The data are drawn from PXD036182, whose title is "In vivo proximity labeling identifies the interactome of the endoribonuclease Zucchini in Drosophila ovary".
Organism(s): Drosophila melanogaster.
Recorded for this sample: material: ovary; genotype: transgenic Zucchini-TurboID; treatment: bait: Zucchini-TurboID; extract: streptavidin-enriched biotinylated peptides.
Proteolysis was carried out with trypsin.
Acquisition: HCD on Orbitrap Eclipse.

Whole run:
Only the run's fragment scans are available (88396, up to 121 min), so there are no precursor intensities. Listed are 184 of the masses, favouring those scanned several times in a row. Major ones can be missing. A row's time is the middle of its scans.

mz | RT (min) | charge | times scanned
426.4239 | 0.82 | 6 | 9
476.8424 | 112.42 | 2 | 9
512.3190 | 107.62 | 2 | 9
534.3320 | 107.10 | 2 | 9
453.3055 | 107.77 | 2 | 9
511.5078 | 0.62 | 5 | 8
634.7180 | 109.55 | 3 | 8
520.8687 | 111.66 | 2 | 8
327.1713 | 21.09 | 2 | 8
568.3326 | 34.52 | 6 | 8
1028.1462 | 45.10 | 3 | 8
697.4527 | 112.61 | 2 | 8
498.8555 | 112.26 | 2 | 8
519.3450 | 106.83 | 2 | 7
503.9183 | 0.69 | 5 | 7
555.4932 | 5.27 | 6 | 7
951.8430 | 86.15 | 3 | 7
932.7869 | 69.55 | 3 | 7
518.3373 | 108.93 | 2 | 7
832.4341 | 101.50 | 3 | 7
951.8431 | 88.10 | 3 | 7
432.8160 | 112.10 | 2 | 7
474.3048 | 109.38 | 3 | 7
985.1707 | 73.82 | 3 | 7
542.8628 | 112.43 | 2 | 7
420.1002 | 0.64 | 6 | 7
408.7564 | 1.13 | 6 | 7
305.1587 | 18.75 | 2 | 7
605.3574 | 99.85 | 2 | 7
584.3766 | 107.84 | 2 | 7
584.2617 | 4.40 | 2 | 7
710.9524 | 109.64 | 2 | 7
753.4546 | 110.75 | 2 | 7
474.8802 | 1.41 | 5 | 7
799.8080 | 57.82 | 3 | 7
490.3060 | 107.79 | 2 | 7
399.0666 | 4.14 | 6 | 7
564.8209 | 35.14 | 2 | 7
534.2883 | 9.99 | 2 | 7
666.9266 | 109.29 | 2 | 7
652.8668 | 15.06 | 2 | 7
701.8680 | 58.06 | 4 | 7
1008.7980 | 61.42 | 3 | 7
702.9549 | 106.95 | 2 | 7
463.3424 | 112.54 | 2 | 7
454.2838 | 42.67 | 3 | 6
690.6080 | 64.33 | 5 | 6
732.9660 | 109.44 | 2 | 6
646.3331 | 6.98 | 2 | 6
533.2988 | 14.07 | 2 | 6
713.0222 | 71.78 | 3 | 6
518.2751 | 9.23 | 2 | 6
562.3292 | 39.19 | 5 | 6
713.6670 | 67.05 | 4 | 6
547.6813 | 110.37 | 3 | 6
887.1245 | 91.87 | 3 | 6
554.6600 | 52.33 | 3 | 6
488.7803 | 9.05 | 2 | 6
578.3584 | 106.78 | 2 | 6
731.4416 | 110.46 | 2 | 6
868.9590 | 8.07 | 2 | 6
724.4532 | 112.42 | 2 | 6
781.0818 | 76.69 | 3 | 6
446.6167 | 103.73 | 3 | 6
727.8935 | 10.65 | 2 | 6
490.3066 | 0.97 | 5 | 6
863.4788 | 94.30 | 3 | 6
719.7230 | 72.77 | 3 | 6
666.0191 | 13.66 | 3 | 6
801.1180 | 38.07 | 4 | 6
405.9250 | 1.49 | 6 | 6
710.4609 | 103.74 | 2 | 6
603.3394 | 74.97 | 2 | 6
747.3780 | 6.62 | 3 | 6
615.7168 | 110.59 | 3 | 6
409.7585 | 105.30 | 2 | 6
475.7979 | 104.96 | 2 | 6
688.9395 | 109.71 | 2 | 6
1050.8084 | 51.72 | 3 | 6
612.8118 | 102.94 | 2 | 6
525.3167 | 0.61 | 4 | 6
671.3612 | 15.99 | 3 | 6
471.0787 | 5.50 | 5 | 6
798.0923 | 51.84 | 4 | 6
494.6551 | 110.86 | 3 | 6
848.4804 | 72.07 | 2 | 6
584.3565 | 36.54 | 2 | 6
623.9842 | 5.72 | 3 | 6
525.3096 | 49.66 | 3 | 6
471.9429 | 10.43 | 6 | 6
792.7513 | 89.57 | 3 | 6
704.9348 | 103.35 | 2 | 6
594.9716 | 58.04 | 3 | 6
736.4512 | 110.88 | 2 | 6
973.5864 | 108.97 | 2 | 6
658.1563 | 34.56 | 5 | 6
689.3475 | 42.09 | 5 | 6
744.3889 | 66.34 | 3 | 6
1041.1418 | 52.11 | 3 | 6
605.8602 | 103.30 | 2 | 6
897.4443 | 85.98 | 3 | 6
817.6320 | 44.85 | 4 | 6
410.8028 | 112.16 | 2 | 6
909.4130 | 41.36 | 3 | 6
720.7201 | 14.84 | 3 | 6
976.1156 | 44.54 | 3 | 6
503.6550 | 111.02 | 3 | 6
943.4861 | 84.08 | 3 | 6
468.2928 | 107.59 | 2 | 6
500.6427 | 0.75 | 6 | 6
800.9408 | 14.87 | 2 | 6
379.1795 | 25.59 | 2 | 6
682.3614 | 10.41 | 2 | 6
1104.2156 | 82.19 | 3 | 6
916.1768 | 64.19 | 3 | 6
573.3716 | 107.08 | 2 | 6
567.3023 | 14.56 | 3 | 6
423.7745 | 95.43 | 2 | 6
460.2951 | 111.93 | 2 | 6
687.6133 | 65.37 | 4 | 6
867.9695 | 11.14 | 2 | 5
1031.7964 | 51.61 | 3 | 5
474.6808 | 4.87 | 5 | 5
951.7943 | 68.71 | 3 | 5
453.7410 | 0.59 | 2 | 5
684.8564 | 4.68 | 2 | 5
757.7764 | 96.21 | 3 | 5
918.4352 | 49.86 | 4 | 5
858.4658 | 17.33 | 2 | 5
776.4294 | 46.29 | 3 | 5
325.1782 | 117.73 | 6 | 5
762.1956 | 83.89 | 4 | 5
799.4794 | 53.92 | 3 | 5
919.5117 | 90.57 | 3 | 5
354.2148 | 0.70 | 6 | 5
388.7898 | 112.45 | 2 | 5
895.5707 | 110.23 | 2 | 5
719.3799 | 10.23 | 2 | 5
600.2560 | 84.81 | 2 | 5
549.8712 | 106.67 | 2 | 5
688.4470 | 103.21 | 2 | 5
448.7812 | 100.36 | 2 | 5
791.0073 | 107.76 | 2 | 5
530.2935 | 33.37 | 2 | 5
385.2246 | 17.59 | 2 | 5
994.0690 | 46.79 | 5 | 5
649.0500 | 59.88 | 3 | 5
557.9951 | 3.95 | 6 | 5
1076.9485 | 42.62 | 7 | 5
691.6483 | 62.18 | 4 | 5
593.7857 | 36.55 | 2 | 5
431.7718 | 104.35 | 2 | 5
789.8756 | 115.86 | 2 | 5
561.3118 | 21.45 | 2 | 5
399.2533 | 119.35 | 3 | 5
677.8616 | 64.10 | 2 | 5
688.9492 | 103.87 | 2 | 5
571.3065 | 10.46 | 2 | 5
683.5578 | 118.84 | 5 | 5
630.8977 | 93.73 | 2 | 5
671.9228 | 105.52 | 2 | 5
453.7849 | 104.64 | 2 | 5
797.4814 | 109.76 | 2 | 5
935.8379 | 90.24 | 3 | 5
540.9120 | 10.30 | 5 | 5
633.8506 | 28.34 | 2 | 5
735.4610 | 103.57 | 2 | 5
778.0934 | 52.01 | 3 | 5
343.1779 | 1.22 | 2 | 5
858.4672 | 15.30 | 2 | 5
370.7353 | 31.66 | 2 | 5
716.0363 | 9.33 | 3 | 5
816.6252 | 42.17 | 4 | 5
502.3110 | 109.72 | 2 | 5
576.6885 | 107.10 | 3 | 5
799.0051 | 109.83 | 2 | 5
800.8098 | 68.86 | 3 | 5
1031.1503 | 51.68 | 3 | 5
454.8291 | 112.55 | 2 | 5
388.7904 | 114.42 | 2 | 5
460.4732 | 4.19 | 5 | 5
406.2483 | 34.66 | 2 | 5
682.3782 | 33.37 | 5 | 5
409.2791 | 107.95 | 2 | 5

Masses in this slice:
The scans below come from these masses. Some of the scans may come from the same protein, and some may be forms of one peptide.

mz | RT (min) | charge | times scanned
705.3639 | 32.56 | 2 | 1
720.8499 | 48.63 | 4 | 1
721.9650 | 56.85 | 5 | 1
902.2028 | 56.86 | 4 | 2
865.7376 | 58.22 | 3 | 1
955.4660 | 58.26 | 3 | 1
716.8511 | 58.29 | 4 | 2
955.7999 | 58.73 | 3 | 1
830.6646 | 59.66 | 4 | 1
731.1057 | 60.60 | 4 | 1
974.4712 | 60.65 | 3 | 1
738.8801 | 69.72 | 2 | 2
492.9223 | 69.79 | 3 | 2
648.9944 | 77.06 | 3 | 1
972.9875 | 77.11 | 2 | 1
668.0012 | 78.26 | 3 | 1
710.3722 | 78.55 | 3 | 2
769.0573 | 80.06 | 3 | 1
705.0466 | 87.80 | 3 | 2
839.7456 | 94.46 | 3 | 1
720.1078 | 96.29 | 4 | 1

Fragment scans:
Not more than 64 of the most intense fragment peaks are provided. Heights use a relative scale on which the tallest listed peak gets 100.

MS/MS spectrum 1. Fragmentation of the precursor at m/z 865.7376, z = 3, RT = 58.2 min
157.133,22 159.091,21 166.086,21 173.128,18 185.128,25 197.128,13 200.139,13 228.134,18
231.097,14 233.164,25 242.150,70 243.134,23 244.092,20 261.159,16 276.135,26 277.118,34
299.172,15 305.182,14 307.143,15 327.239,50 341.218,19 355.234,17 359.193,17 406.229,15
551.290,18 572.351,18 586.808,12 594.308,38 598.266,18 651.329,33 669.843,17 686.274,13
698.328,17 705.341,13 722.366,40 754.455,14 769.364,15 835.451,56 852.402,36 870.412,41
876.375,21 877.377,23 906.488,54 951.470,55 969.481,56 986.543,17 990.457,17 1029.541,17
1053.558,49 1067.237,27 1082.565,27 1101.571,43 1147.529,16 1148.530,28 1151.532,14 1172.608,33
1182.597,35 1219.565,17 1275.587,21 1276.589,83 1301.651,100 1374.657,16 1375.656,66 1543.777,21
Fragment matches: 166.086 = y1 +F; 698.328 = b6; 769.364 = b7 +A; 870.412 = b8 +T; 969.481 = b9 +V; 1082.565 = b10 +I; 669.843 = b13++ +ANA; 1151.532 = b22++; 276.135 = y2-H2O; 277.118 = y2-NH3; 852.402 = b8-H2O; 951.470 = b9-H2O
First choice: VSIC(cam)HTATVIANAFMHSGTTSDQF
Reliability: high

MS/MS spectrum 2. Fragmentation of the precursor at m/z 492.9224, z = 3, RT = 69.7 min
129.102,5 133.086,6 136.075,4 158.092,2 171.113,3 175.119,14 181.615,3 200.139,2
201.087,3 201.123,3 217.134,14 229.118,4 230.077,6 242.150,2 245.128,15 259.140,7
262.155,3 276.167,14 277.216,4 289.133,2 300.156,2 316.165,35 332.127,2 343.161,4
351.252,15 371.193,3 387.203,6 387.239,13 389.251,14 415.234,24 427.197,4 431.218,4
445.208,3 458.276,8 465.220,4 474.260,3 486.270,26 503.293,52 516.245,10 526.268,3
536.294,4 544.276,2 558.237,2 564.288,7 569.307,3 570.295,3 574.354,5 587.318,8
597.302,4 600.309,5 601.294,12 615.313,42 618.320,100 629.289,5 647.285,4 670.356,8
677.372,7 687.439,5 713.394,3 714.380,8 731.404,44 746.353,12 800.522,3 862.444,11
Fragment matches: 175.119 = y1 +R; 276.167 = y2 +T; 389.251 = y3 +L; 503.293 = y4 +N; 618.320 = y5 +D; 731.404 = y6 +L; 862.444 = y7 +M; 245.128 = b2 +PF; 316.165 = b3 +A; 415.234 = b4 +V; 486.270 = b5 +A; 615.313 = b6 +E; 746.353 = b7 +M; 158.092 = y1-NH3; 259.140 = y2-NH3; 600.309 = y5-H2O; 601.294 = y5-NH3; 713.394 = y6-H2O; 714.380 = y6-NH3; 597.302 = b6-H2O; 217.134 = a2; 387.239 = a4; 458.276 = a5; 587.318 = a6; 171.113 = int(AV); 201.087 = int(AE); 201.123 = int(LD-CO); 229.118 = int(LD); 230.077 = int(DN); 242.150 = int(AVA); 300.156 = int(VAE); 332.127 = int(AEM); 343.161 = int(LDN); 371.193 = int(AVAE); 445.208 = int(AEML)
First choice: PFAVAEMLDNLTR
Reliability: very high

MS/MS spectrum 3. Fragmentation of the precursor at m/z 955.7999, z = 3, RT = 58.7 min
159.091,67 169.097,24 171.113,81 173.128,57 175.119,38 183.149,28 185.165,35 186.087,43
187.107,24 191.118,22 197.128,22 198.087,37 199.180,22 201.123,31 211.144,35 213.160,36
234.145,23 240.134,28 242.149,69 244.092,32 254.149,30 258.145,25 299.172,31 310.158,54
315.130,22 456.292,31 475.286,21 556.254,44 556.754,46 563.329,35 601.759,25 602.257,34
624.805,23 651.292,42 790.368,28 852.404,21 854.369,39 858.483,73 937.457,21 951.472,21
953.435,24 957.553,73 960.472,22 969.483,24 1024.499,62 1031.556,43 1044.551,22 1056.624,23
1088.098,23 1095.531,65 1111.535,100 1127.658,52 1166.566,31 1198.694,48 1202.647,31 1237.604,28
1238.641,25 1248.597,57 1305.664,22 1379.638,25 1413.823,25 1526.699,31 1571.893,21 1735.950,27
Fragment matches: 175.119 = y1 +R; 563.329 = y4 +QFL; 1024.499 = y9; 1111.535 = y10 +S; 1248.597 = y11 +H; 624.805 = y11++; 1379.638 = y12 +M; 1526.699 = y13 +F; 187.107 = b2 +VS; 969.483 = b9; 790.368 = y14-H2O++; 169.097 = b2-H2O; 852.404 = b8-H2O; 951.472 = b9-H2O; 299.172 = int(IAN)
First choice: VSIC(cam)HTATVIANAFMHSGTTSDQFLR via the M+1 peak
Reliability: high

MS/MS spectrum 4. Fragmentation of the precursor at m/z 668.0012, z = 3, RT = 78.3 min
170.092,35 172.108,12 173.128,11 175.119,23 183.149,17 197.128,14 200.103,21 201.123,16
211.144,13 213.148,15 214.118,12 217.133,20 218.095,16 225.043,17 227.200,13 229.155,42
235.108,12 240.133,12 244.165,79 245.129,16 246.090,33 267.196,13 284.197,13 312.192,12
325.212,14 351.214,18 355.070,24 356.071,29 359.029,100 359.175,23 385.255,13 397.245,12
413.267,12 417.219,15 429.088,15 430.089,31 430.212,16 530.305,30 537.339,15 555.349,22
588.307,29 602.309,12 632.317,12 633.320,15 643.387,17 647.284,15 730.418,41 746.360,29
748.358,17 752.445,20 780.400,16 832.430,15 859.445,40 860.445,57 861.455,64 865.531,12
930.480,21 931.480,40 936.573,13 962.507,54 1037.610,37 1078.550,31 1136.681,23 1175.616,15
Fragment matches: 175.119 = y1 +R; 417.219 = y3 +QN; 530.305 = y4 +I; 643.387 = y5 +L; 730.418 = y6 +S; 861.455 = y7 +M; 962.507 = y8 +T; 1175.616 = y10 +NV; 588.307 = y10++; 246.090 = b2 +(cam)-GM; 359.175 = b3 +L; 430.212 = b4 +A; 218.095 = a2
First choice: (cam)-GMLAYAYNVTMSLIQNR
Reliability: moderate
Could also be: GM(cam)LAYAYNVTMSLIQNR - very low
Positional isomers that this scan does not fully resolve.

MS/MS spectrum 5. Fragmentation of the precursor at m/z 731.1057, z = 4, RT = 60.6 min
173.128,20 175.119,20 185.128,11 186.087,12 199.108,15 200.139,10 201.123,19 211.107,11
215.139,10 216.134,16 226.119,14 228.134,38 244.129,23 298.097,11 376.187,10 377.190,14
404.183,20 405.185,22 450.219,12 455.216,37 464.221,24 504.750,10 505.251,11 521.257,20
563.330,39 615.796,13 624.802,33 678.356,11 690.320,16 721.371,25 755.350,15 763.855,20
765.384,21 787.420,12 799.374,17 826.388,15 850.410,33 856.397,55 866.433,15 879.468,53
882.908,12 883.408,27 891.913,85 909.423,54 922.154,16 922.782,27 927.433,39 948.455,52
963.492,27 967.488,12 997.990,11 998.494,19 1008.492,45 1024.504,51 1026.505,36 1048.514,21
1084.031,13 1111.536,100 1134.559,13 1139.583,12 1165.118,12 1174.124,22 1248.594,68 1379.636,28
Fragment matches: 175.119 = y1 +R; 563.330 = y4 +QFL; 678.356 = y5 +D; 765.384 = y6 +S; 866.433 = y7 +T; 967.488 = y8 +T; 1024.504 = y9 +G; 1111.536 = y10 +S; 1248.594 = y11 +H; 624.802 = y11++; 1379.636 = y12 +M; 690.320 = y12++; 763.855 = y13++ +F; 799.374 = y14++ +A; 856.397 = y15++ +N; 891.913 = y16++ +A; 948.455 = y17++ +I; 997.990 = y18++ +V; 1048.514 = y19++ +T; 1084.031 = y20++ +A; 1134.559 = y21++ +T; 244.129 = b2 +(cam)-VS; 755.350 = b6; 826.388 = b7 +A; 927.433 = b8 +T; 464.221 = b8++; 1026.505 = b9 +V; 1139.583 = b10 +I; 615.796 = y11-H2O++; 882.908 = y16-H2O++; 883.408 = y16-NH3++; 226.119 = b2-H2O; 909.423 = b8-H2O; 455.216 = b8-H2O++; 1008.492 = b9-H2O; 504.750 = b9-H2O++; 216.134 = a2; 173.128 = int(SI-CO); 185.128 = int(IA); 186.087 = int(AN); 201.123 = int(SI); 298.097 = int(C(cam)H); 505.251 = b9-H2O++ 13C; 998.494 = y18++ 13C
First choice: (cam)-VSIC(cam)HTATVIANAFMHSGTTSDQFLR
Reliability: low

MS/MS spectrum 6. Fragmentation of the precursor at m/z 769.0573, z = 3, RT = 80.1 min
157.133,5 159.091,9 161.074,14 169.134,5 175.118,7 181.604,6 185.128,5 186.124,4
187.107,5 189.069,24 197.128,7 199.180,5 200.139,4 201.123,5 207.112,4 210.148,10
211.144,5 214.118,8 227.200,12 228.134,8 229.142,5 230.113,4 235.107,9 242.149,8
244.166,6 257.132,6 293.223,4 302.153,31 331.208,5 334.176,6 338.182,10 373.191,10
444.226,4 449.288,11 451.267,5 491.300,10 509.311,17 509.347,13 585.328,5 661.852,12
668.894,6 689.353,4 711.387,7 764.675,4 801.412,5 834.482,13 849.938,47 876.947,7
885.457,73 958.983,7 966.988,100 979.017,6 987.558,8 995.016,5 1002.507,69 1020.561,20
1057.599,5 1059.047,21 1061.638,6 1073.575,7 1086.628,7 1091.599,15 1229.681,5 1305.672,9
Fragment matches: 175.118 = y1 +R; 661.852 = y11++; 711.387 = y12++ +V; 849.938 = y14++ +YN; 885.457 = y15++ +A; 966.988 = y16++ +Y; 1002.507 = y17++ +A; 1059.047 = y18++ +L; 189.069 = b2 +GM; 302.153 = b3 +L; 373.191 = b4 +A; 1073.575 = y9-NH3; 1305.672 = y11-NH3; 876.947 = y15-NH3++; 161.074 = a2; 157.133 = int(LA-CO); 185.128 = int(LA); 186.124 = int(NV-CO); 201.123 = int(VT); 207.112 = int(AY-CO); 214.118 = int(NV); 235.107 = int(AY); 242.149 = int(IQ)
First choice: GMLAYAYNVTMSLIQNRGFR
Reliability: high

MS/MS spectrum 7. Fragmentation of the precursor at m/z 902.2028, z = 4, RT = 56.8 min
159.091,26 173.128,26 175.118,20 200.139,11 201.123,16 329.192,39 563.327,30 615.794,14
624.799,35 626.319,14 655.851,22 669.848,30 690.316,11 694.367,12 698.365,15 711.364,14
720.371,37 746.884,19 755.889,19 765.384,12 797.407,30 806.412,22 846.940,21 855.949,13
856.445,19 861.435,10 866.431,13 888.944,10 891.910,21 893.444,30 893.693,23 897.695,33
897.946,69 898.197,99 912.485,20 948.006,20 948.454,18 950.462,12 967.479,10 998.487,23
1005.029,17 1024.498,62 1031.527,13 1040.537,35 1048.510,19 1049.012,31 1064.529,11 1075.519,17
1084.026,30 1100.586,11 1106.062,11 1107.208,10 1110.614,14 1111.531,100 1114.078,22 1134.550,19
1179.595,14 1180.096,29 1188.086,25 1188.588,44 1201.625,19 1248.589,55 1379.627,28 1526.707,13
Fragment matches: 175.118 = y1 +R; 563.327 = y4 +QFL; 765.384 = y6 +SD; 866.431 = y7 +T; 967.479 = y8 +T; 1024.498 = y9 +G; 1111.531 = y10 +S; 1248.589 = y11 +H; 624.799 = y11++; 1379.627 = y12 +M; 690.316 = y12++; 1526.707 = y13 +F; 891.910 = y16++ +ANA; 948.454 = y17++ +I; 1048.510 = y19++ +TV; 1084.026 = y20++ +A; 1134.550 = y21++ +T; 1107.208 = y30+++; 1201.625 = b11; 669.848 = b12++ +H; 720.371 = b13++ +T; 755.889 = b14++ +A; 806.412 = b15++ +T; 855.949 = b16++ +V; 912.485 = b17++ +I; 948.006 = b18++ +A; 1005.029 = b19++ +N; 1040.537 = b20++ +A; 1114.078 = b21++ +F; 1179.595 = b22++ +M; 861.435 = b24+++ +HS; 950.462 = y8-NH3; 615.794 = y11-H2O++; 1075.519 = y20-NH3++; 711.364 = b13-H2O++; 746.884 = b14-H2O++; 797.407 = b15-H2O++; 846.940 = b16-H2O++; 897.695 = prec-H2O++++; 897.946 = prec-NH3++++; 173.128 = int(SI-CO); 201.123 = int(SI); 856.445 = b16++ 13C; 898.197 = prec-NH3++++ 13C; 1049.012 = y19++ 13C; 1180.096 = b22++ 13C
First choice: GTKEAVRVSIC(cam)HTATVIANAFMHSGTTSDQFLR
Reliability: very high

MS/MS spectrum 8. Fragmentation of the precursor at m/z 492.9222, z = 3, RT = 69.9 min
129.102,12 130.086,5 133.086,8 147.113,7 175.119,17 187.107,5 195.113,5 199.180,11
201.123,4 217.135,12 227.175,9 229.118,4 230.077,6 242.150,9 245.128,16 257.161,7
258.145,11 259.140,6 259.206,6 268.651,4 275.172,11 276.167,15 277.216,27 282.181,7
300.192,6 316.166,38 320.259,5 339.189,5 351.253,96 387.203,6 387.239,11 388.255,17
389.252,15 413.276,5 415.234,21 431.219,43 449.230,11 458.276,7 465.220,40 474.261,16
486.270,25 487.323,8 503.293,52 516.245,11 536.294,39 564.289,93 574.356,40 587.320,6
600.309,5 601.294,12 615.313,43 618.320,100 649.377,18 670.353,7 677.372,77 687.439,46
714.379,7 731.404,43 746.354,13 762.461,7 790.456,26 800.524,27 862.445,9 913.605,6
The same precursor as scan 2 and at about the same time. Recurring here: scan 2's b7, y1, y2, y3, y4, y5, y6 and y7.
Fragment matches: 175.119 = y1 +R; 276.167 = y2 +T; 389.252 = y3 +L; 503.293 = y4 +N; 618.320 = y5 +D; 731.404 = y6 +L; 862.445 = y7 +M; 245.128 = b2 +PF; 316.166 = b3 +A; 415.234 = b4 +V; 486.270 = b5 +A; 615.313 = b6 +E; 746.354 = b7 +M; 259.140 = y2-NH3; 600.309 = y5-H2O; 601.294 = y5-NH3; 714.379 = y6-NH3; 217.135 = a2; 387.239 = a4; 458.276 = a5; 587.320 = a6; 242.150 = int(AVA)
First choice: PFAVAEMLDNLTR
Reliability: very high

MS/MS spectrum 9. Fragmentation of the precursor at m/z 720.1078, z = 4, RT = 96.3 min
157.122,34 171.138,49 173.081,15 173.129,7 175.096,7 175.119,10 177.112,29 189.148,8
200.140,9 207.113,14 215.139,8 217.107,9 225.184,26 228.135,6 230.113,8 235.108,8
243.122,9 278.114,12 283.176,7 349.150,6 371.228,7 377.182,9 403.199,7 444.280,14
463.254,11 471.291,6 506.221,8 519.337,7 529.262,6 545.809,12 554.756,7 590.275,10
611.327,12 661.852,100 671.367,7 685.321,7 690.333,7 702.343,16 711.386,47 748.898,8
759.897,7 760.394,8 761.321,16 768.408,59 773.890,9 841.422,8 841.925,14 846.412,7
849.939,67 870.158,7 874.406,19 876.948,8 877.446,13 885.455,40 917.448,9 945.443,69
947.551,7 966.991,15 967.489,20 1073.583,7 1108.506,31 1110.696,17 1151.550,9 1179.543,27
Compared with scan 6, this peptide measures about 572.25 Da heavier. The peaks in common include that scan's y1, y11++, y12++, y14++, y15++ and y16++. Shifted by that mass: that scan's b2 to 761.321 (b7 here), b3 to 874.406 (b8 here), b4 to 945.443 (b9 here).
Fragment matches: 175.119 = y1 +R; 545.809 = y9++; 611.327 = y10++ +M; 661.852 = y11++ +T; 711.386 = y12++ +V; 768.408 = y13++ +N; 849.939 = y14++ +Y; 885.455 = y15++ +A; 966.991 = y16++ +Y; 761.321 = b7; 874.406 = b8 +L; 945.443 = b9 +A; 1108.506 = b10 +Y; 554.756 = b10++; 1179.543 = b11 +A; 590.275 = b11++; 1073.583 = y9-NH3; 759.897 = y13-NH3++; 841.422 = y14-NH3++; 876.948 = y15-NH3++; 846.412 = a8; 917.448 = a9; 1151.550 = a11; 207.113 = int(AY-CO); 235.108 = int(AY); 278.114 = int(YN); 349.150 = int(AYN); 377.182 = int(YNV); 760.394 = y13-NH3++ 13C; 841.925 = y14-NH3++ 13C; 877.446 = y15-NH3++ 13C; 967.489 = y16++ 13C
First choice: SDDVRGMLAYAYNVTMSLIQNRGFR
Reliability: high

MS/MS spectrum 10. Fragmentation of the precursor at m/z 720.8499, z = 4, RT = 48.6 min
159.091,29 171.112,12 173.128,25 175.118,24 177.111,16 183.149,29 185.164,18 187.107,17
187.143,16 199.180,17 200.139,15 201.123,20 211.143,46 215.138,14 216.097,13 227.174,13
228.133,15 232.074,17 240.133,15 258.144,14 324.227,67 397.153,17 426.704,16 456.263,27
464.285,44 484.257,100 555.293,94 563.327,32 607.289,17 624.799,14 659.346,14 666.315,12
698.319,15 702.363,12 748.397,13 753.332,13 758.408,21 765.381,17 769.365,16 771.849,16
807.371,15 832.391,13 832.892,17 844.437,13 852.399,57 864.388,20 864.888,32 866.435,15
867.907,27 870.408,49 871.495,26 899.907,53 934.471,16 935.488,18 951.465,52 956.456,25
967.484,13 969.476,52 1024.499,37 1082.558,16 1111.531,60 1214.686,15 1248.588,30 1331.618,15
Against scan 1, this peptide measures about 285.18 Da heavier. Shared peaks include scan 1's b6, b7, b8, b9 and b10.
Fragment matches: 175.118 = y1 +R; 563.327 = y4 +QFL; 765.381 = y6 +SD; 866.435 = y7 +T; 967.484 = y8 +T; 1024.499 = y9 +G; 1111.531 = y10 +S; 1248.588 = y11 +H; 624.799 = y11++; 771.849 = y13++ +FM(ox); 807.371 = y14++ +A; 864.388 = y15++ +N; 899.907 = y16++ +A; 956.456 = y17++ +I; 187.107 = b2 +VS; 698.319 = b6; 769.365 = b7 +A; 870.408 = b8 +T; 969.476 = b9 +V; 1082.558 = b10 +I; 1331.618 = y12-CH4SO; 832.391 = y15-CH4SO++; 867.907 = y16-CH4SO++; 852.399 = b8-H2O; 426.704 = b8-H2O++; 951.465 = b9-H2O; 173.128 = int(SI-CO); 201.123 = int(SI); 832.892 = y15-CH4SO++ 13C; 864.888 = y15++ 13C
First choice: VSIC(cam)HTATVIANAFM(ox)HSGTTSDQFLR
Reliability: very high

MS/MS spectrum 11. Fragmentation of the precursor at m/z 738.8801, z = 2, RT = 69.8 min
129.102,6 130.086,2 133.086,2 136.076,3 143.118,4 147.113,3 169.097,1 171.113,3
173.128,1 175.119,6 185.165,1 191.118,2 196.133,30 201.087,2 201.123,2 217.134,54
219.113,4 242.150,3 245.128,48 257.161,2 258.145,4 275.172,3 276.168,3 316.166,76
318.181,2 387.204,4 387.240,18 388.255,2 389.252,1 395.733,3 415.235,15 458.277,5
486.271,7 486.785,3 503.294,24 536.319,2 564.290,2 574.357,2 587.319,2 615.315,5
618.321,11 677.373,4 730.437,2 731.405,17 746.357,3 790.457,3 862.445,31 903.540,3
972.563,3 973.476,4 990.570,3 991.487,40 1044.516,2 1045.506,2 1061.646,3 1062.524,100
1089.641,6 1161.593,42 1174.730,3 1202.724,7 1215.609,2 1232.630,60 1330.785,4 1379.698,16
The same neutral mass as scan 2, in a different charge state and at about the same time. Recurring here: that scan's b7, y1, y2, y3, y4, y5, y6 and y7.
Fragment matches: 175.119 = y1 +R; 276.168 = y2 +T; 389.252 = y3 +L; 503.294 = y4 +N; 618.321 = y5 +D; 731.405 = y6 +L; 862.445 = y7 +M; 991.487 = y8 +E; 1062.524 = y9 +A; 1161.593 = y10 +V; 1232.630 = y11 +A; 1379.698 = y12 +F; 245.128 = b2 +PF; 316.166 = b3 +A; 415.235 = b4 +V; 486.271 = b5 +A; 615.315 = b6 +E; 746.357 = b7 +M; 973.476 = y8-H2O; 1044.516 = y9-H2O; 1045.506 = y9-NH3; 1215.609 = y11-NH3; 217.134 = a2; 387.240 = a4; 458.277 = a5; 587.319 = a6; 143.118 = int(AV-CO); 171.113 = int(AV); 191.118 = int(FA-CO); 201.087 = int(AE); 219.113 = int(FA); 242.150 = int(AVA); 318.181 = int(FAV)
First choice: PFAVAEMLDNLTR
Reliability: very high

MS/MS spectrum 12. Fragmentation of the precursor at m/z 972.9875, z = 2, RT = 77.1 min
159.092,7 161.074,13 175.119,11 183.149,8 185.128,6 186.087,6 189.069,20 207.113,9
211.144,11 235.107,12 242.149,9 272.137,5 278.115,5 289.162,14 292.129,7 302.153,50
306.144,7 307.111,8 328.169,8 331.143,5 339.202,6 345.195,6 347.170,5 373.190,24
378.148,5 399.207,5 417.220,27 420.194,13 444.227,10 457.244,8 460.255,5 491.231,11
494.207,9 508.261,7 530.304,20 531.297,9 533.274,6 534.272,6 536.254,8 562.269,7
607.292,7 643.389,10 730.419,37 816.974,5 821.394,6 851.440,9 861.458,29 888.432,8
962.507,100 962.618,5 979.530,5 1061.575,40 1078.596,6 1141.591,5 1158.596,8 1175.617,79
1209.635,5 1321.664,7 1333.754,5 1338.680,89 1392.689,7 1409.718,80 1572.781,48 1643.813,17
Against scan 6, the neutral mass is about 360.19 Da lighter. Shared peaks include scan 6's b2, b3, b4 and y1. Moved by the same mass, divided by the ion's charge: that scan's y12++ to 531.297 (y9++ here).
Fragment matches: 175.119 = y1 +R; 289.162 = y2 +N; 417.220 = y3 +Q; 530.304 = y4 +I; 643.389 = y5 +L; 730.419 = y6 +S; 861.458 = y7 +M; 962.507 = y8 +T; 1061.575 = y9 +V; 531.297 = y9++; 1175.617 = y10 +N; 1338.680 = y11 +Y; 1409.718 = y12 +A; 1572.781 = y13 +Y; 1643.813 = y14 +A; 189.069 = b2 +GM; 302.153 = b3 +L; 373.190 = b4 +A; 536.254 = b5 +Y; 607.292 = b6 +A; 272.137 = y2-NH3; 399.207 = y3-H2O; 1158.596 = y10-NH3; 1321.664 = y11-NH3; 1392.689 = y12-NH3; 161.074 = a2; 345.195 = a4; 508.261 = a5; 185.128 = int(LA); 207.113 = int(AY-CO); 235.107 = int(AY); 242.149 = int(IQ); 278.115 = int(YN); 306.144 = int(AYA)
First choice: GMLAYAYNVTMSLIQNR
Reliability: very high

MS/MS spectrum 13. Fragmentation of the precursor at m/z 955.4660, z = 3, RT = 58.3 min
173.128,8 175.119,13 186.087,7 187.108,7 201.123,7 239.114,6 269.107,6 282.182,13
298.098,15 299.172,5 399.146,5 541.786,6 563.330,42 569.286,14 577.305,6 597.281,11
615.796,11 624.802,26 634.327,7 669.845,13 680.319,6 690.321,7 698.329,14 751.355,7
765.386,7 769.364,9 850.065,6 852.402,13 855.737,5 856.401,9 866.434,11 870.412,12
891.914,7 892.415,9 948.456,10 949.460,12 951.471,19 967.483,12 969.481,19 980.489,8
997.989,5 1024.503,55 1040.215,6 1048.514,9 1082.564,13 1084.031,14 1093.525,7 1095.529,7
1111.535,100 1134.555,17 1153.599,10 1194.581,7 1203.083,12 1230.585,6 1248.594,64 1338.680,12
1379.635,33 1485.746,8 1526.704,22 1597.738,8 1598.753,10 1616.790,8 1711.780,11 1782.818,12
Relative to scan 10, this peptide measures about 15.99 Da lighter. Shared peaks include that scan's y4, y6, y7, y8, y9, y10, y11 and y11++. Moved by the same mass, divided by the ion's charge: scan 10's y15++ to 856.401, y16++ to 891.914, y17++ to 948.456.
Fragment matches: 175.119 = y1 +R; 563.330 = y4 +QFL; 765.386 = y6 +SD; 866.434 = y7 +T; 967.483 = y8 +T; 1024.503 = y9 +G; 1111.535 = y10 +S; 1248.594 = y11 +H; 624.802 = y11++; 1379.635 = y12 +M; 690.321 = y12++; 1526.704 = y13 +F; 1597.738 = y14 +A; 1711.780 = y15 +N; 856.401 = y15++; 1782.818 = y16 +A; 891.914 = y16++; 948.456 = y17++ +I; 997.989 = y18++ +V; 1048.514 = y19++ +T; 1084.031 = y20++ +A; 1134.555 = y21++ +T; 1203.083 = y22++ +H; 855.737 = y23+++ +C(cam); 187.108 = b2 +VS; 597.281 = b5 +IC(cam)H; 698.329 = b6 +T; 769.364 = b7 +A; 870.412 = b8 +T; 969.481 = b9 +V; 1082.564 = b10 +I; 541.786 = b10++; 1153.599 = b11 +A; 577.305 = b11++; 634.327 = b12++ +N; 1338.680 = b13 +A; 669.845 = b13++; 1485.746 = b14 +F; 1616.790 = b15 +M; 949.460 = b18++ +HSG; 1093.525 = y10-H2O; 1230.585 = y11-H2O; 615.796 = y11-H2O++; 1194.581 = y22-NH3++; 282.182 = b3-H2O; 680.319 = b6-H2O; 751.355 = b7-H2O; 852.402 = b8-H2O; 951.471 = b9-H2O; 569.286 = a5; 173.128 = int(SI-CO); 186.087 = int(AN); 201.123 = int(SI); 239.114 = int(HT); 269.107 = int(MH); 298.098 = int(C(cam)H); 299.172 = int(IAN); 399.146 = int(C(cam)HT); 892.415 = y16++ 13C; 1598.753 = y14 13C
First choice: VSIC(cam)HTATVIANAFMHSGTTSDQFLR
Reliability: very high

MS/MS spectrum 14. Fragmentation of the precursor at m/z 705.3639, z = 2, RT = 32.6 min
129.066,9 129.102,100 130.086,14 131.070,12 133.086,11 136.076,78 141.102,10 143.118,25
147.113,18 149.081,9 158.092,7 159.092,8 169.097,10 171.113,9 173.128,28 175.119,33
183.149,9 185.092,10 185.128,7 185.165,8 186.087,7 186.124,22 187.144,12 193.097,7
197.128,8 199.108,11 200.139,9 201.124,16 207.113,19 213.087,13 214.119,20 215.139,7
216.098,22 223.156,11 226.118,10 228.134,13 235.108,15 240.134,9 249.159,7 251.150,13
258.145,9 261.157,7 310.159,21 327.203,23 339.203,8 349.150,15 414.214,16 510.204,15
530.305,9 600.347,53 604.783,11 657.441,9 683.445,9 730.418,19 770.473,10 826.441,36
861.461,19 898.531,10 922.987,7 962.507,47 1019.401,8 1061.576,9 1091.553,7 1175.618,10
Against scan 12, the neutral mass is about 535.25 Da lighter. The peaks in common include that scan's y1, y4, y6, y7, y8, y9 and y10.
Fragment matches: 175.119 = y1 +R; 530.305 = y4 +IQN; 730.418 = y6 +SL; 861.461 = y7 +M; 962.507 = y8 +T; 1061.576 = y9 +V; 1175.618 = y10 +N; 235.108 = b2 +AY; 349.150 = b3 +N; 158.092 = y1-NH3; 207.113 = a2; 136.076 = immonium Y
First choice: AYNVTMSLIQNR
Reliability: very high

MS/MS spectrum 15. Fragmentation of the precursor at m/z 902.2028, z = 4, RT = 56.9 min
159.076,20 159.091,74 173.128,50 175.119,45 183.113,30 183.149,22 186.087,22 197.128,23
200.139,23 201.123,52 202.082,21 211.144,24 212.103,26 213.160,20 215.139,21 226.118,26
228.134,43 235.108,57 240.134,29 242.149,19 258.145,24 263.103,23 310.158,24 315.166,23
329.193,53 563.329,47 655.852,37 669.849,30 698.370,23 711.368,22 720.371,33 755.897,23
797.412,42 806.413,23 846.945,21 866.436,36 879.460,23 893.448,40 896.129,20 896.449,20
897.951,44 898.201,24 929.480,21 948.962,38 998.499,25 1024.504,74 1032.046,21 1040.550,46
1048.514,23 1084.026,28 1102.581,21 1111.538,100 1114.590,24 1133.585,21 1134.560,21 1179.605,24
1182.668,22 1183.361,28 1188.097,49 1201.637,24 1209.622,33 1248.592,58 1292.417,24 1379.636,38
The same precursor as scan 7 and at about the same time. Shared peaks include that scan's y7, y9, y10, y11, y12, y19++, y20++ and y21++.
Fragment matches: 175.119 = y1 +R; 563.329 = y4 +QFL; 866.436 = y7 +TSD; 1024.504 = y9 +GT; 1111.538 = y10 +S; 1248.592 = y11 +H; 1379.636 = y12 +M; 1048.514 = y19++; 1084.026 = y20++ +A; 1134.560 = y21++ +T; 159.076 = b2 +GT; 1201.637 = b11; 669.849 = b12++ +H; 720.371 = b13++ +T; 755.897 = b14++ +A; 806.413 = b15++ +T; 1040.550 = b20++; 1179.605 = b22++ +FM; 711.368 = b13-H2O++; 797.412 = b15-H2O++; 846.945 = b16-H2O++; 1032.046 = b20-NH3++; 897.951 = prec-NH3++++; 173.128 = int(SI-CO); 183.113 = int(SI-H2O); 186.087 = int(AN); 201.123 = int(SI); 213.160 = int(VI); 240.134 = int(KE-H2O); 258.145 = int(KE); 898.201 = prec-NH3++++ 13C
First choice: GTKEAVRVSIC(cam)HTATVIANAFMHSGTTSDQFLR
Reliability: high

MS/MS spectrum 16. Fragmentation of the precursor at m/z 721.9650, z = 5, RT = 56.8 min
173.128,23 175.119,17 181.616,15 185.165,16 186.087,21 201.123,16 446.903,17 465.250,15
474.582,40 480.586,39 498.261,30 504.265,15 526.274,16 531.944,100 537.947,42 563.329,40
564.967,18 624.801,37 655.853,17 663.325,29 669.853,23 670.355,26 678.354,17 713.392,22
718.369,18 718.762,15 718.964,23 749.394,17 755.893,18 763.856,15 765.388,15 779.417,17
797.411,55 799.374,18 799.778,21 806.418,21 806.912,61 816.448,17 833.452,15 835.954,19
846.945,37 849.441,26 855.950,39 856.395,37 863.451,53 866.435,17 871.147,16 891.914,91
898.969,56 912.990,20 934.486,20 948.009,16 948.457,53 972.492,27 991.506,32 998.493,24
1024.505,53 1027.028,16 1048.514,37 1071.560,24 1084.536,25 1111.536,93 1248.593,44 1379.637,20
The same neutral mass as scan 7, in a different charge state and at about the same time. The peaks in common include that scan's y9, y10, y11, y11++, y12, y16++, y17++ and y19++.
Fragment matches: 175.119 = y1 +R; 563.329 = y4 +QFL; 678.354 = y5 +D; 765.388 = y6 +S; 866.435 = y7 +T; 1024.505 = y9 +GT; 1111.536 = y10 +S; 1248.593 = y11 +H; 624.801 = y11++; 1379.637 = y12 +M; 763.856 = y13++ +F; 799.374 = y14++ +A; 856.395 = y15++ +N; 891.914 = y16++ +A; 948.457 = y17++ +I; 1048.514 = y19++ +TV; 669.853 = b12++; 446.903 = b12+++; 480.586 = b13+++ +T; 755.893 = b14++ +A; 504.265 = b14+++; 806.418 = b15++ +T; 537.947 = b15+++; 855.950 = b16++ +V; 948.009 = b18++ +IA; 670.355 = b19+++ +N; 797.411 = b15-H2O++; 846.945 = b16-H2O++; 173.128 = int(SI-CO); 186.087 = int(AN); 201.123 = int(SI)
First choice: GTKEAVRVSIC(cam)HTATVIANAFMHSGTTSDQFLR
Reliability: very high

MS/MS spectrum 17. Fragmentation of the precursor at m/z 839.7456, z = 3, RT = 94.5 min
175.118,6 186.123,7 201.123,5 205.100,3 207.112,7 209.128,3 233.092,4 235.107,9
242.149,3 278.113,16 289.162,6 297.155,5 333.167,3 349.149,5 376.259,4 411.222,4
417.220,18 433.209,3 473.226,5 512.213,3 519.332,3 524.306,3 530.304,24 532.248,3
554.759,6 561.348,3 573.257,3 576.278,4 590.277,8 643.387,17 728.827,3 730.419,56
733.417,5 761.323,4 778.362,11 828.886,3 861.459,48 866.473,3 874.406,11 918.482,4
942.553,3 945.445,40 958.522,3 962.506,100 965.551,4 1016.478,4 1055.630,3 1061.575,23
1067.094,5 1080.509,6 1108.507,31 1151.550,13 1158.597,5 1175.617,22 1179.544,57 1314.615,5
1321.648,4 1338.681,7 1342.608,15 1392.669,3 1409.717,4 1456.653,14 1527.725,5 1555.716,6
Relative to scan 9, this peptide measures about 360.19 Da lighter. The peaks in common include scan 9's b7, b8, b9, b10, b10++, b11, b11++ and y1.
Fragment matches: 175.118 = y1 +R; 289.162 = y2 +N; 417.220 = y3 +Q; 530.304 = y4 +I; 643.387 = y5 +L; 730.419 = y6 +S; 861.459 = y7 +M; 962.506 = y8 +T; 1061.575 = y9 +V; 1175.617 = y10 +N; 1338.681 = y11 +Y; 1409.717 = y12 +A; 573.257 = b5; 761.323 = b7 +GM; 874.406 = b8 +L; 945.445 = b9 +A; 473.226 = b9++; 1108.507 = b10 +Y; 554.759 = b10++; 1179.544 = b11 +A; 590.277 = b11++; 1342.608 = b12 +Y; 1456.653 = b13 +N; 728.827 = b13++; 1555.716 = b14 +V; 778.362 = b14++; 828.886 = b15++ +T; 1158.597 = y10-NH3; 1321.648 = y11-NH3; 1080.509 = a10; 1151.550 = a11; 1314.615 = a12; 1527.725 = a14; 201.123 = int(VT); 207.112 = int(AY-CO); 235.107 = int(AY); 242.149 = int(IQ); 278.113 = int(YN); 349.149 = int(AYN); 433.209 = int(TMSL); 512.213 = int(YAYN)
First choice: SDDVRGMLAYAYNVTMSLIQNR
Reliability: very high

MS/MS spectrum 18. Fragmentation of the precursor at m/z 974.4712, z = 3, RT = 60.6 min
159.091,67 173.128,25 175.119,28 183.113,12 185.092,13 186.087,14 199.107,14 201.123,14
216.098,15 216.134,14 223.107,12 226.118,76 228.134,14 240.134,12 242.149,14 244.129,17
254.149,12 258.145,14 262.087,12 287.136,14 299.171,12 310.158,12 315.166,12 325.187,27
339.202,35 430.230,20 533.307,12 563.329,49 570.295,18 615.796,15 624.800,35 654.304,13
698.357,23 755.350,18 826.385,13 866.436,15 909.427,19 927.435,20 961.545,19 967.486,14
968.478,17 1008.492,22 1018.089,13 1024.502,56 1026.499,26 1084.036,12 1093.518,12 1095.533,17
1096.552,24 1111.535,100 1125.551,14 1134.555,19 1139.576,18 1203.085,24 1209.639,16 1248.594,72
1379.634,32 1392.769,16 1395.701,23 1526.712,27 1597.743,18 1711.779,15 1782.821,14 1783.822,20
Compared with scan 13, the neutral mass is about 57.02 Da heavier. Recurring here: scan 13's y12, y13, y14, y15, y16, y20++, y21++ and y22++. Shifted by that mass: scan 13's b2 to 244.129, b5 to 654.304, b6 to 755.350, b7 to 826.385, b8 to 927.435.
Fragment matches: 175.119 = y1 +R; 563.329 = y4 +QFL; 866.436 = y7 +TSD; 967.486 = y8 +T; 1024.502 = y9 +G; 1111.535 = y10 +S; 1248.594 = y11 +H; 624.800 = y11++; 1379.634 = y12 +M; 1526.712 = y13 +F; 1597.743 = y14 +A; 1711.779 = y15 +N; 1782.821 = y16 +A; 1084.036 = y20++; 1134.555 = y21++ +T; 1203.085 = y22++ +H; 244.129 = b2 +(cam)-VS; 654.304 = b5 +IC(cam)H; 755.350 = b6 +T; 826.385 = b7 +A; 927.435 = b8 +T; 1026.499 = b9 +V; 1139.576 = b10 +I; 570.295 = b10++; 1395.701 = b13 +ANA; 698.357 = b13++; 1093.518 = y10-H2O; 615.796 = y11-H2O++; 1125.551 = y21-H2O++; 226.118 = b2-H2O; 339.202 = b3-H2O; 909.427 = b8-H2O; 1008.492 = b9-H2O; 216.134 = a2; 173.128 = int(SI-CO); 183.113 = int(SI-H2O); 186.087 = int(AN); 201.123 = int(SI); 299.171 = int(IAN); 1783.822 = y16 13C
First choice: (cam)-VSIC(cam)HTATVIANAFMHSGTTSDQFLR
Reliability: moderate

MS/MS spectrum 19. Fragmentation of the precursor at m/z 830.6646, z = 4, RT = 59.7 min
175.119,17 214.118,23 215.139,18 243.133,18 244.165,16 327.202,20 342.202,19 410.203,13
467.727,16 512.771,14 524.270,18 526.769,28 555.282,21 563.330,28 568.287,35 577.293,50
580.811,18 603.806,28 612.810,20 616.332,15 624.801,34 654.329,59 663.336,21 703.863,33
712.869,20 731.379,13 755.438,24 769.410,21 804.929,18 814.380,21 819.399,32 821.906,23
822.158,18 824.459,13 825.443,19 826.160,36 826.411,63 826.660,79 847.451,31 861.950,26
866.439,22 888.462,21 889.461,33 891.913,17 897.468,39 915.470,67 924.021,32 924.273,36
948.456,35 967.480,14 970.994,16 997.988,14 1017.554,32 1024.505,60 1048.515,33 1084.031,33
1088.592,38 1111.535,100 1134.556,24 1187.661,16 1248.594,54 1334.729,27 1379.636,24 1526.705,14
Against scan 7, this peptide measures about 286.15 Da lighter. Recurring here: scan 7's y11++, y12, y13, y16++, y17++, y19++, y20++ and y21++. Shifted by that mass, divided by the ion's charge: that scan's b11 to 915.470 (b8 here), b12++ to 526.769 (b9++ here), b13++ to 577.293 (b10++ here), b14++ to 612.810 (b11++ here), b15++ to 663.336 (b12++ here).
Fragment matches: 175.119 = y1 +R; 563.330 = y4 +QFL; 866.439 = y7 +TSD; 967.480 = y8 +T; 1024.505 = y9 +G; 1111.535 = y10 +S; 1248.594 = y11 +H; 624.801 = y11++; 1379.636 = y12 +M; 1526.705 = y13 +F; 891.913 = y16++ +ANA; 948.456 = y17++ +I; 997.988 = y18++ +V; 1048.515 = y19++ +T; 1084.031 = y20++ +A; 1134.556 = y21++ +T; 755.438 = b7; 915.470 = b8 +C(cam); 526.769 = b9++ +H; 577.293 = b10++ +T; 612.810 = b11++ +A; 663.336 = b12++ +T; 712.869 = b13++ +V; 769.410 = b14++ +I; 804.929 = b15++ +A; 861.950 = b16++ +N; 897.468 = b17++ +A; 970.994 = b18++ +F; 568.287 = b10-H2O++; 603.806 = b11-H2O++; 654.329 = b12-H2O++; 703.863 = b13-H2O++; 888.462 = b17-H2O++; 826.160 = prec-H2O++++; 826.411 = prec-NH3++++; 826.660 = prec-NH3++++ 13C
First choice: EAVRVSIC(cam)HTATVIANAFMHSGTTSDQFLR
Reliability: very high
Further peaks fit a co-eluting peptide: NVIFVAGLGGIGLDTSK (2+, m/z 830.97): 214.118 = b2; 327.202 = b3; 847.451 = y9; 1017.554 = y11; 1088.592 = y12; 1187.661 = y13; 1334.729 = y14

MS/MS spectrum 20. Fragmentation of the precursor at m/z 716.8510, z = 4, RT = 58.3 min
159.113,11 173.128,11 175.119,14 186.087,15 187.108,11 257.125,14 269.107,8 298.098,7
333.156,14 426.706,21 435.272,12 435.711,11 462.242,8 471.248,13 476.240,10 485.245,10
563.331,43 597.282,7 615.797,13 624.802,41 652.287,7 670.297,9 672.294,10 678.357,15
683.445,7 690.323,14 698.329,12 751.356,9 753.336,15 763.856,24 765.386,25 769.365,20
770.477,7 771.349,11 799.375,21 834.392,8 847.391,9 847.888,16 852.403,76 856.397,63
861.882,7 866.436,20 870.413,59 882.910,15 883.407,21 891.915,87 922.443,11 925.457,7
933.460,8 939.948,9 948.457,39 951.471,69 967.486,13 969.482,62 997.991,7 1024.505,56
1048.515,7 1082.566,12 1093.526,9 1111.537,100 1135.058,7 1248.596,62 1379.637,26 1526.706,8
Same neutral mass as scan 13, in a different charge state and at about the same time. Recurring here: that scan's y12, y12++, y13, y15++, y16++, y17++, y18++ and y19++.
Fragment matches: 175.119 = y1 +R; 435.272 = y3 +FL; 563.331 = y4 +Q; 678.357 = y5 +D; 765.386 = y6 +S; 866.436 = y7 +T; 967.486 = y8 +T; 1024.505 = y9 +G; 1111.537 = y10 +S; 1248.596 = y11 +H; 624.802 = y11++; 1379.637 = y12 +M; 690.323 = y12++; 1526.706 = y13 +F; 763.856 = y13++; 799.375 = y14++ +A; 856.397 = y15++ +N; 891.915 = y16++ +A; 948.457 = y17++ +I; 997.991 = y18++ +V; 1048.515 = y19++ +T; 922.443 = y25+++; 187.108 = b2 +VS; 597.282 = b5 +IC(cam)H; 698.329 = b6 +T; 769.365 = b7 +A; 870.413 = b8 +T; 435.711 = b8++; 969.482 = b9 +V; 485.245 = b9++; 1082.566 = b10 +I; 1093.526 = y10-H2O; 615.797 = y11-H2O++; 847.391 = y15-H2O++; 847.888 = y15-NH3++; 882.910 = y16-H2O++; 883.407 = y16-NH3++; 939.948 = y17-NH3++; 751.356 = b7-H2O; 852.403 = b8-H2O; 426.706 = b8-H2O++; 951.471 = b9-H2O; 476.240 = b9-H2O++; 159.113 = a2; 186.087 = int(AN); 257.125 = int(ANA); 269.107 = int(MH); 298.098 = int(C(cam)H); 333.156 = int(NAF)
First choice: VSIC(cam)HTATVIANAFMHSGTTSDQFLR
Reliability: very high

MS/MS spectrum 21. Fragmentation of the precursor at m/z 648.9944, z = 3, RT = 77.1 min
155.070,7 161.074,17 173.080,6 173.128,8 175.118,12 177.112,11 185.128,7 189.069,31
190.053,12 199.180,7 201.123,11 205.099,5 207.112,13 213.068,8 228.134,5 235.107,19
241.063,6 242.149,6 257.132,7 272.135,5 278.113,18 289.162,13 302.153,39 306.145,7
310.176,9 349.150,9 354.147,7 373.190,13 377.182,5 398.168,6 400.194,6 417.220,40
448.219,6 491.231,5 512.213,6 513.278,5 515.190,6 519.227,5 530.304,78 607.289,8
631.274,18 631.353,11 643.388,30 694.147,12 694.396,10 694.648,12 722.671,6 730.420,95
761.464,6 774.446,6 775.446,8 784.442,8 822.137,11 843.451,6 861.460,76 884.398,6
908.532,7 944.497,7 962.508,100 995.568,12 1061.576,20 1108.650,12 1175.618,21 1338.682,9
The same neutral mass as scan 12, in a different charge state and at about the same time. The peaks in common include that scan's y4, y5, y6, y7, y8, y9, y10 and y11.
Fragment matches: 175.118 = y1 +R; 289.162 = y2 +N; 417.220 = y3 +Q; 530.304 = y4 +I; 643.388 = y5 +L; 730.420 = y6 +S; 861.460 = y7 +M; 962.508 = y8 +T; 1061.576 = y9 +V; 1175.618 = y10 +N; 1338.682 = y11 +Y; 189.069 = b2 +GM; 302.153 = b3 +L; 373.190 = b4 +A; 607.289 = b6 +YA; 884.398 = b8 +YN; 272.135 = y2-NH3; 400.194 = y3-NH3; 513.278 = y4-NH3; 843.451 = y7-H2O; 944.497 = y8-H2O; 161.074 = a2; 173.128 = int(VT-CO); 185.128 = int(LA); 201.123 = int(VT); 207.112 = int(AY-CO); 235.107 = int(AY); 242.149 = int(IQ); 278.113 = int(YN); 306.145 = int(AYA); 349.150 = int(AYN); 377.182 = int(YNV); 398.168 = int(YAY); 448.219 = int(AYNV); 512.213 = int(YAYN)
First choice: GMLAYAYNVTMSLIQNR
Reliability: very high

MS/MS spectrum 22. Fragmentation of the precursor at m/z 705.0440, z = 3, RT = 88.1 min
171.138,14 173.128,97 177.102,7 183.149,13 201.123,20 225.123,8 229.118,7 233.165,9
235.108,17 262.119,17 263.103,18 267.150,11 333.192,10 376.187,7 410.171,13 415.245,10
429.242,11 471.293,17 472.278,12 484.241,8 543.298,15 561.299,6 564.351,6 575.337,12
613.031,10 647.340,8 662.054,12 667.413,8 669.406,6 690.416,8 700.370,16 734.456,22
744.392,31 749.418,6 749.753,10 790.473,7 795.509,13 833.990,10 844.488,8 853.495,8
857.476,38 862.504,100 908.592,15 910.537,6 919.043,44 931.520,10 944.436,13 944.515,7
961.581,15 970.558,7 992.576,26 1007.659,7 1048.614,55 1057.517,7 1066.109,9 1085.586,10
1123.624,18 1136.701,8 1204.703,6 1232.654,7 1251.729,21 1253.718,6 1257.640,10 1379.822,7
Fragment matches: 472.278 = y4; 700.370 = y6 +PM; 944.436 = y8 +DE; 1057.517 = y9 +L; 1257.640 = y11 +SL; 225.123 = b2-H2O; 484.241 = b5-H2O
First choice: (ac)-SLTSAAGIISLLDEPMPDLK
Reliability: high
Further peaks fit a co-eluting peptide: GFGVSVQGIIIYR (2+, m/z 704.90): 262.119 = b3; 564.351 = y4; 734.456 = y6; 961.581 = y8; 1048.614 = y9; 1204.703 = y11

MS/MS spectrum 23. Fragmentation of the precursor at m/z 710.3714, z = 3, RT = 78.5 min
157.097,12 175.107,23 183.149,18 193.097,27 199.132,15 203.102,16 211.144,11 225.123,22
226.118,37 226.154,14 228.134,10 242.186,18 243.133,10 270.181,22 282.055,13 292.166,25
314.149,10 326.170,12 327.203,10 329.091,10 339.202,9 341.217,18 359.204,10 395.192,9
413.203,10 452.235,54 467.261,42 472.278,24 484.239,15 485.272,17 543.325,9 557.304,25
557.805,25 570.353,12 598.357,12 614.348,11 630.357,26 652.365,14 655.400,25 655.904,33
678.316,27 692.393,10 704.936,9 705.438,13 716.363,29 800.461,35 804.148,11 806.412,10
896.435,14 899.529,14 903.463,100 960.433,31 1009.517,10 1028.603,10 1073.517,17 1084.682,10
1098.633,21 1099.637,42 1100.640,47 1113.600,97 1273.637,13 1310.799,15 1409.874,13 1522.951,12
Relative to scan 22, this peptide measures about 15.98 Da heavier. Recurring here: scan 22's y4. Shifted by that mass: that scan's y6 to 716.363, y8 to 960.433, y9 to 1073.517, y11 to 1273.637.
Fragment matches: 472.278 = y4; 716.363 = y6 +PM(ox); 960.433 = y8 +DE; 1073.517 = y9 +L; 1273.637 = y11 +SL; 243.133 = b2 +(ac)-SL; 242.186 = y2-H2O; 652.365 = y6-CH4SO; 896.435 = y8-CH4SO; 1009.517 = y9-CH4SO; 225.123 = b2-H2O; 326.170 = b3-H2O; 413.203 = b4-H2O; 484.239 = b5-H2O
First choice: (ac)-SLTSAAGIISLLDEPM(ox)PDLK
Reliability: high
Further peaks fit a co-eluting peptide: TTPQIVLRYLVGLGVIPIPKSSNTNR (4+, m/z 709.92): 203.102 = b2; 678.316 = y6; 806.412 = y7; 903.463 = y8; 1113.600 = y10

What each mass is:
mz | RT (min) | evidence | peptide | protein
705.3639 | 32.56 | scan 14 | AYNVTMSLIQNR | Rpn2
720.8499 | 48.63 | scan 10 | VSIC(cam)HTATVIANAFM(ox)HSGTTSDQFLR | Rpn2
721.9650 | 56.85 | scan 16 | GTKEAVRVSIC(cam)HTATVIANAFMHSGTTSDQFLR | Rpn2
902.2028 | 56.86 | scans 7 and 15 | GTKEAVRVSIC(cam)HTATVIANAFMHSGTTSDQFLR | Rpn2
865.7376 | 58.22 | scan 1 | VSIC(cam)HTATVIANAFMHSGTTSDQF | Rpn2
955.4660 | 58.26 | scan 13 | VSIC(cam)HTATVIANAFMHSGTTSDQFLR | Rpn2
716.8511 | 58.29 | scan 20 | VSIC(cam)HTATVIANAFMHSGTTSDQFLR | Rpn2
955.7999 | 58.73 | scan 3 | VSIC(cam)HTATVIANAFMHSGTTSDQFLR via the M+1 peak | Rpn2
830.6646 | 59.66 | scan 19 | EAVRVSIC(cam)HTATVIANAFMHSGTTSDQFLR | Rpn2
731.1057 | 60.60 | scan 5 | (cam)-VSIC(cam)HTATVIANAFMHSGTTSDQFLR (uncertain) | Rpn2, if the peptide is right
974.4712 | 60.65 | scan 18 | (cam)-VSIC(cam)HTATVIANAFMHSGTTSDQFLR (uncertain) | Rpn2, if the peptide is right
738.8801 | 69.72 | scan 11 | PFAVAEMLDNLTR | Rpn2
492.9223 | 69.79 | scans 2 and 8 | PFAVAEMLDNLTR | Rpn2
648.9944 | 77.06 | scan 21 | GMLAYAYNVTMSLIQNR | Rpn2
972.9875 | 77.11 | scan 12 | GMLAYAYNVTMSLIQNR | Rpn2
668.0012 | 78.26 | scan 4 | (cam)-GMLAYAYNVTMSLIQNR (uncertain) | Rpn2, if the peptide is right
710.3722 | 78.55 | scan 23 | (ac)-SLTSAAGIISLLDEPM(ox)PDLK | Rpn2
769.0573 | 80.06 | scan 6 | GMLAYAYNVTMSLIQNRGFR | Rpn2
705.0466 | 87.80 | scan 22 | (ac)-SLTSAAGIISLLDEPMPDLK | Rpn2
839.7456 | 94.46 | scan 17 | SDDVRGMLAYAYNVTMSLIQNR | Rpn2
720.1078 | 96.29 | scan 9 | SDDVRGMLAYAYNVTMSLIQNRGFR | Rpn2

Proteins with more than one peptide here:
- Scans 1, 2, 3, 6, 7, 8, 9, 10, 11, 12, 13, 14, 15, 16, 17, 19, 20, 21, 22 and 23: 11 peptides of 26S proteasome non-ATPase regulatory subunit 1 (Rpn2, Q9V3P6). These scans cover residues 2-21, 170-194, 226-238 and 370-402 of its 1020 residues. Scans 4, 5 and 18 may belong here too.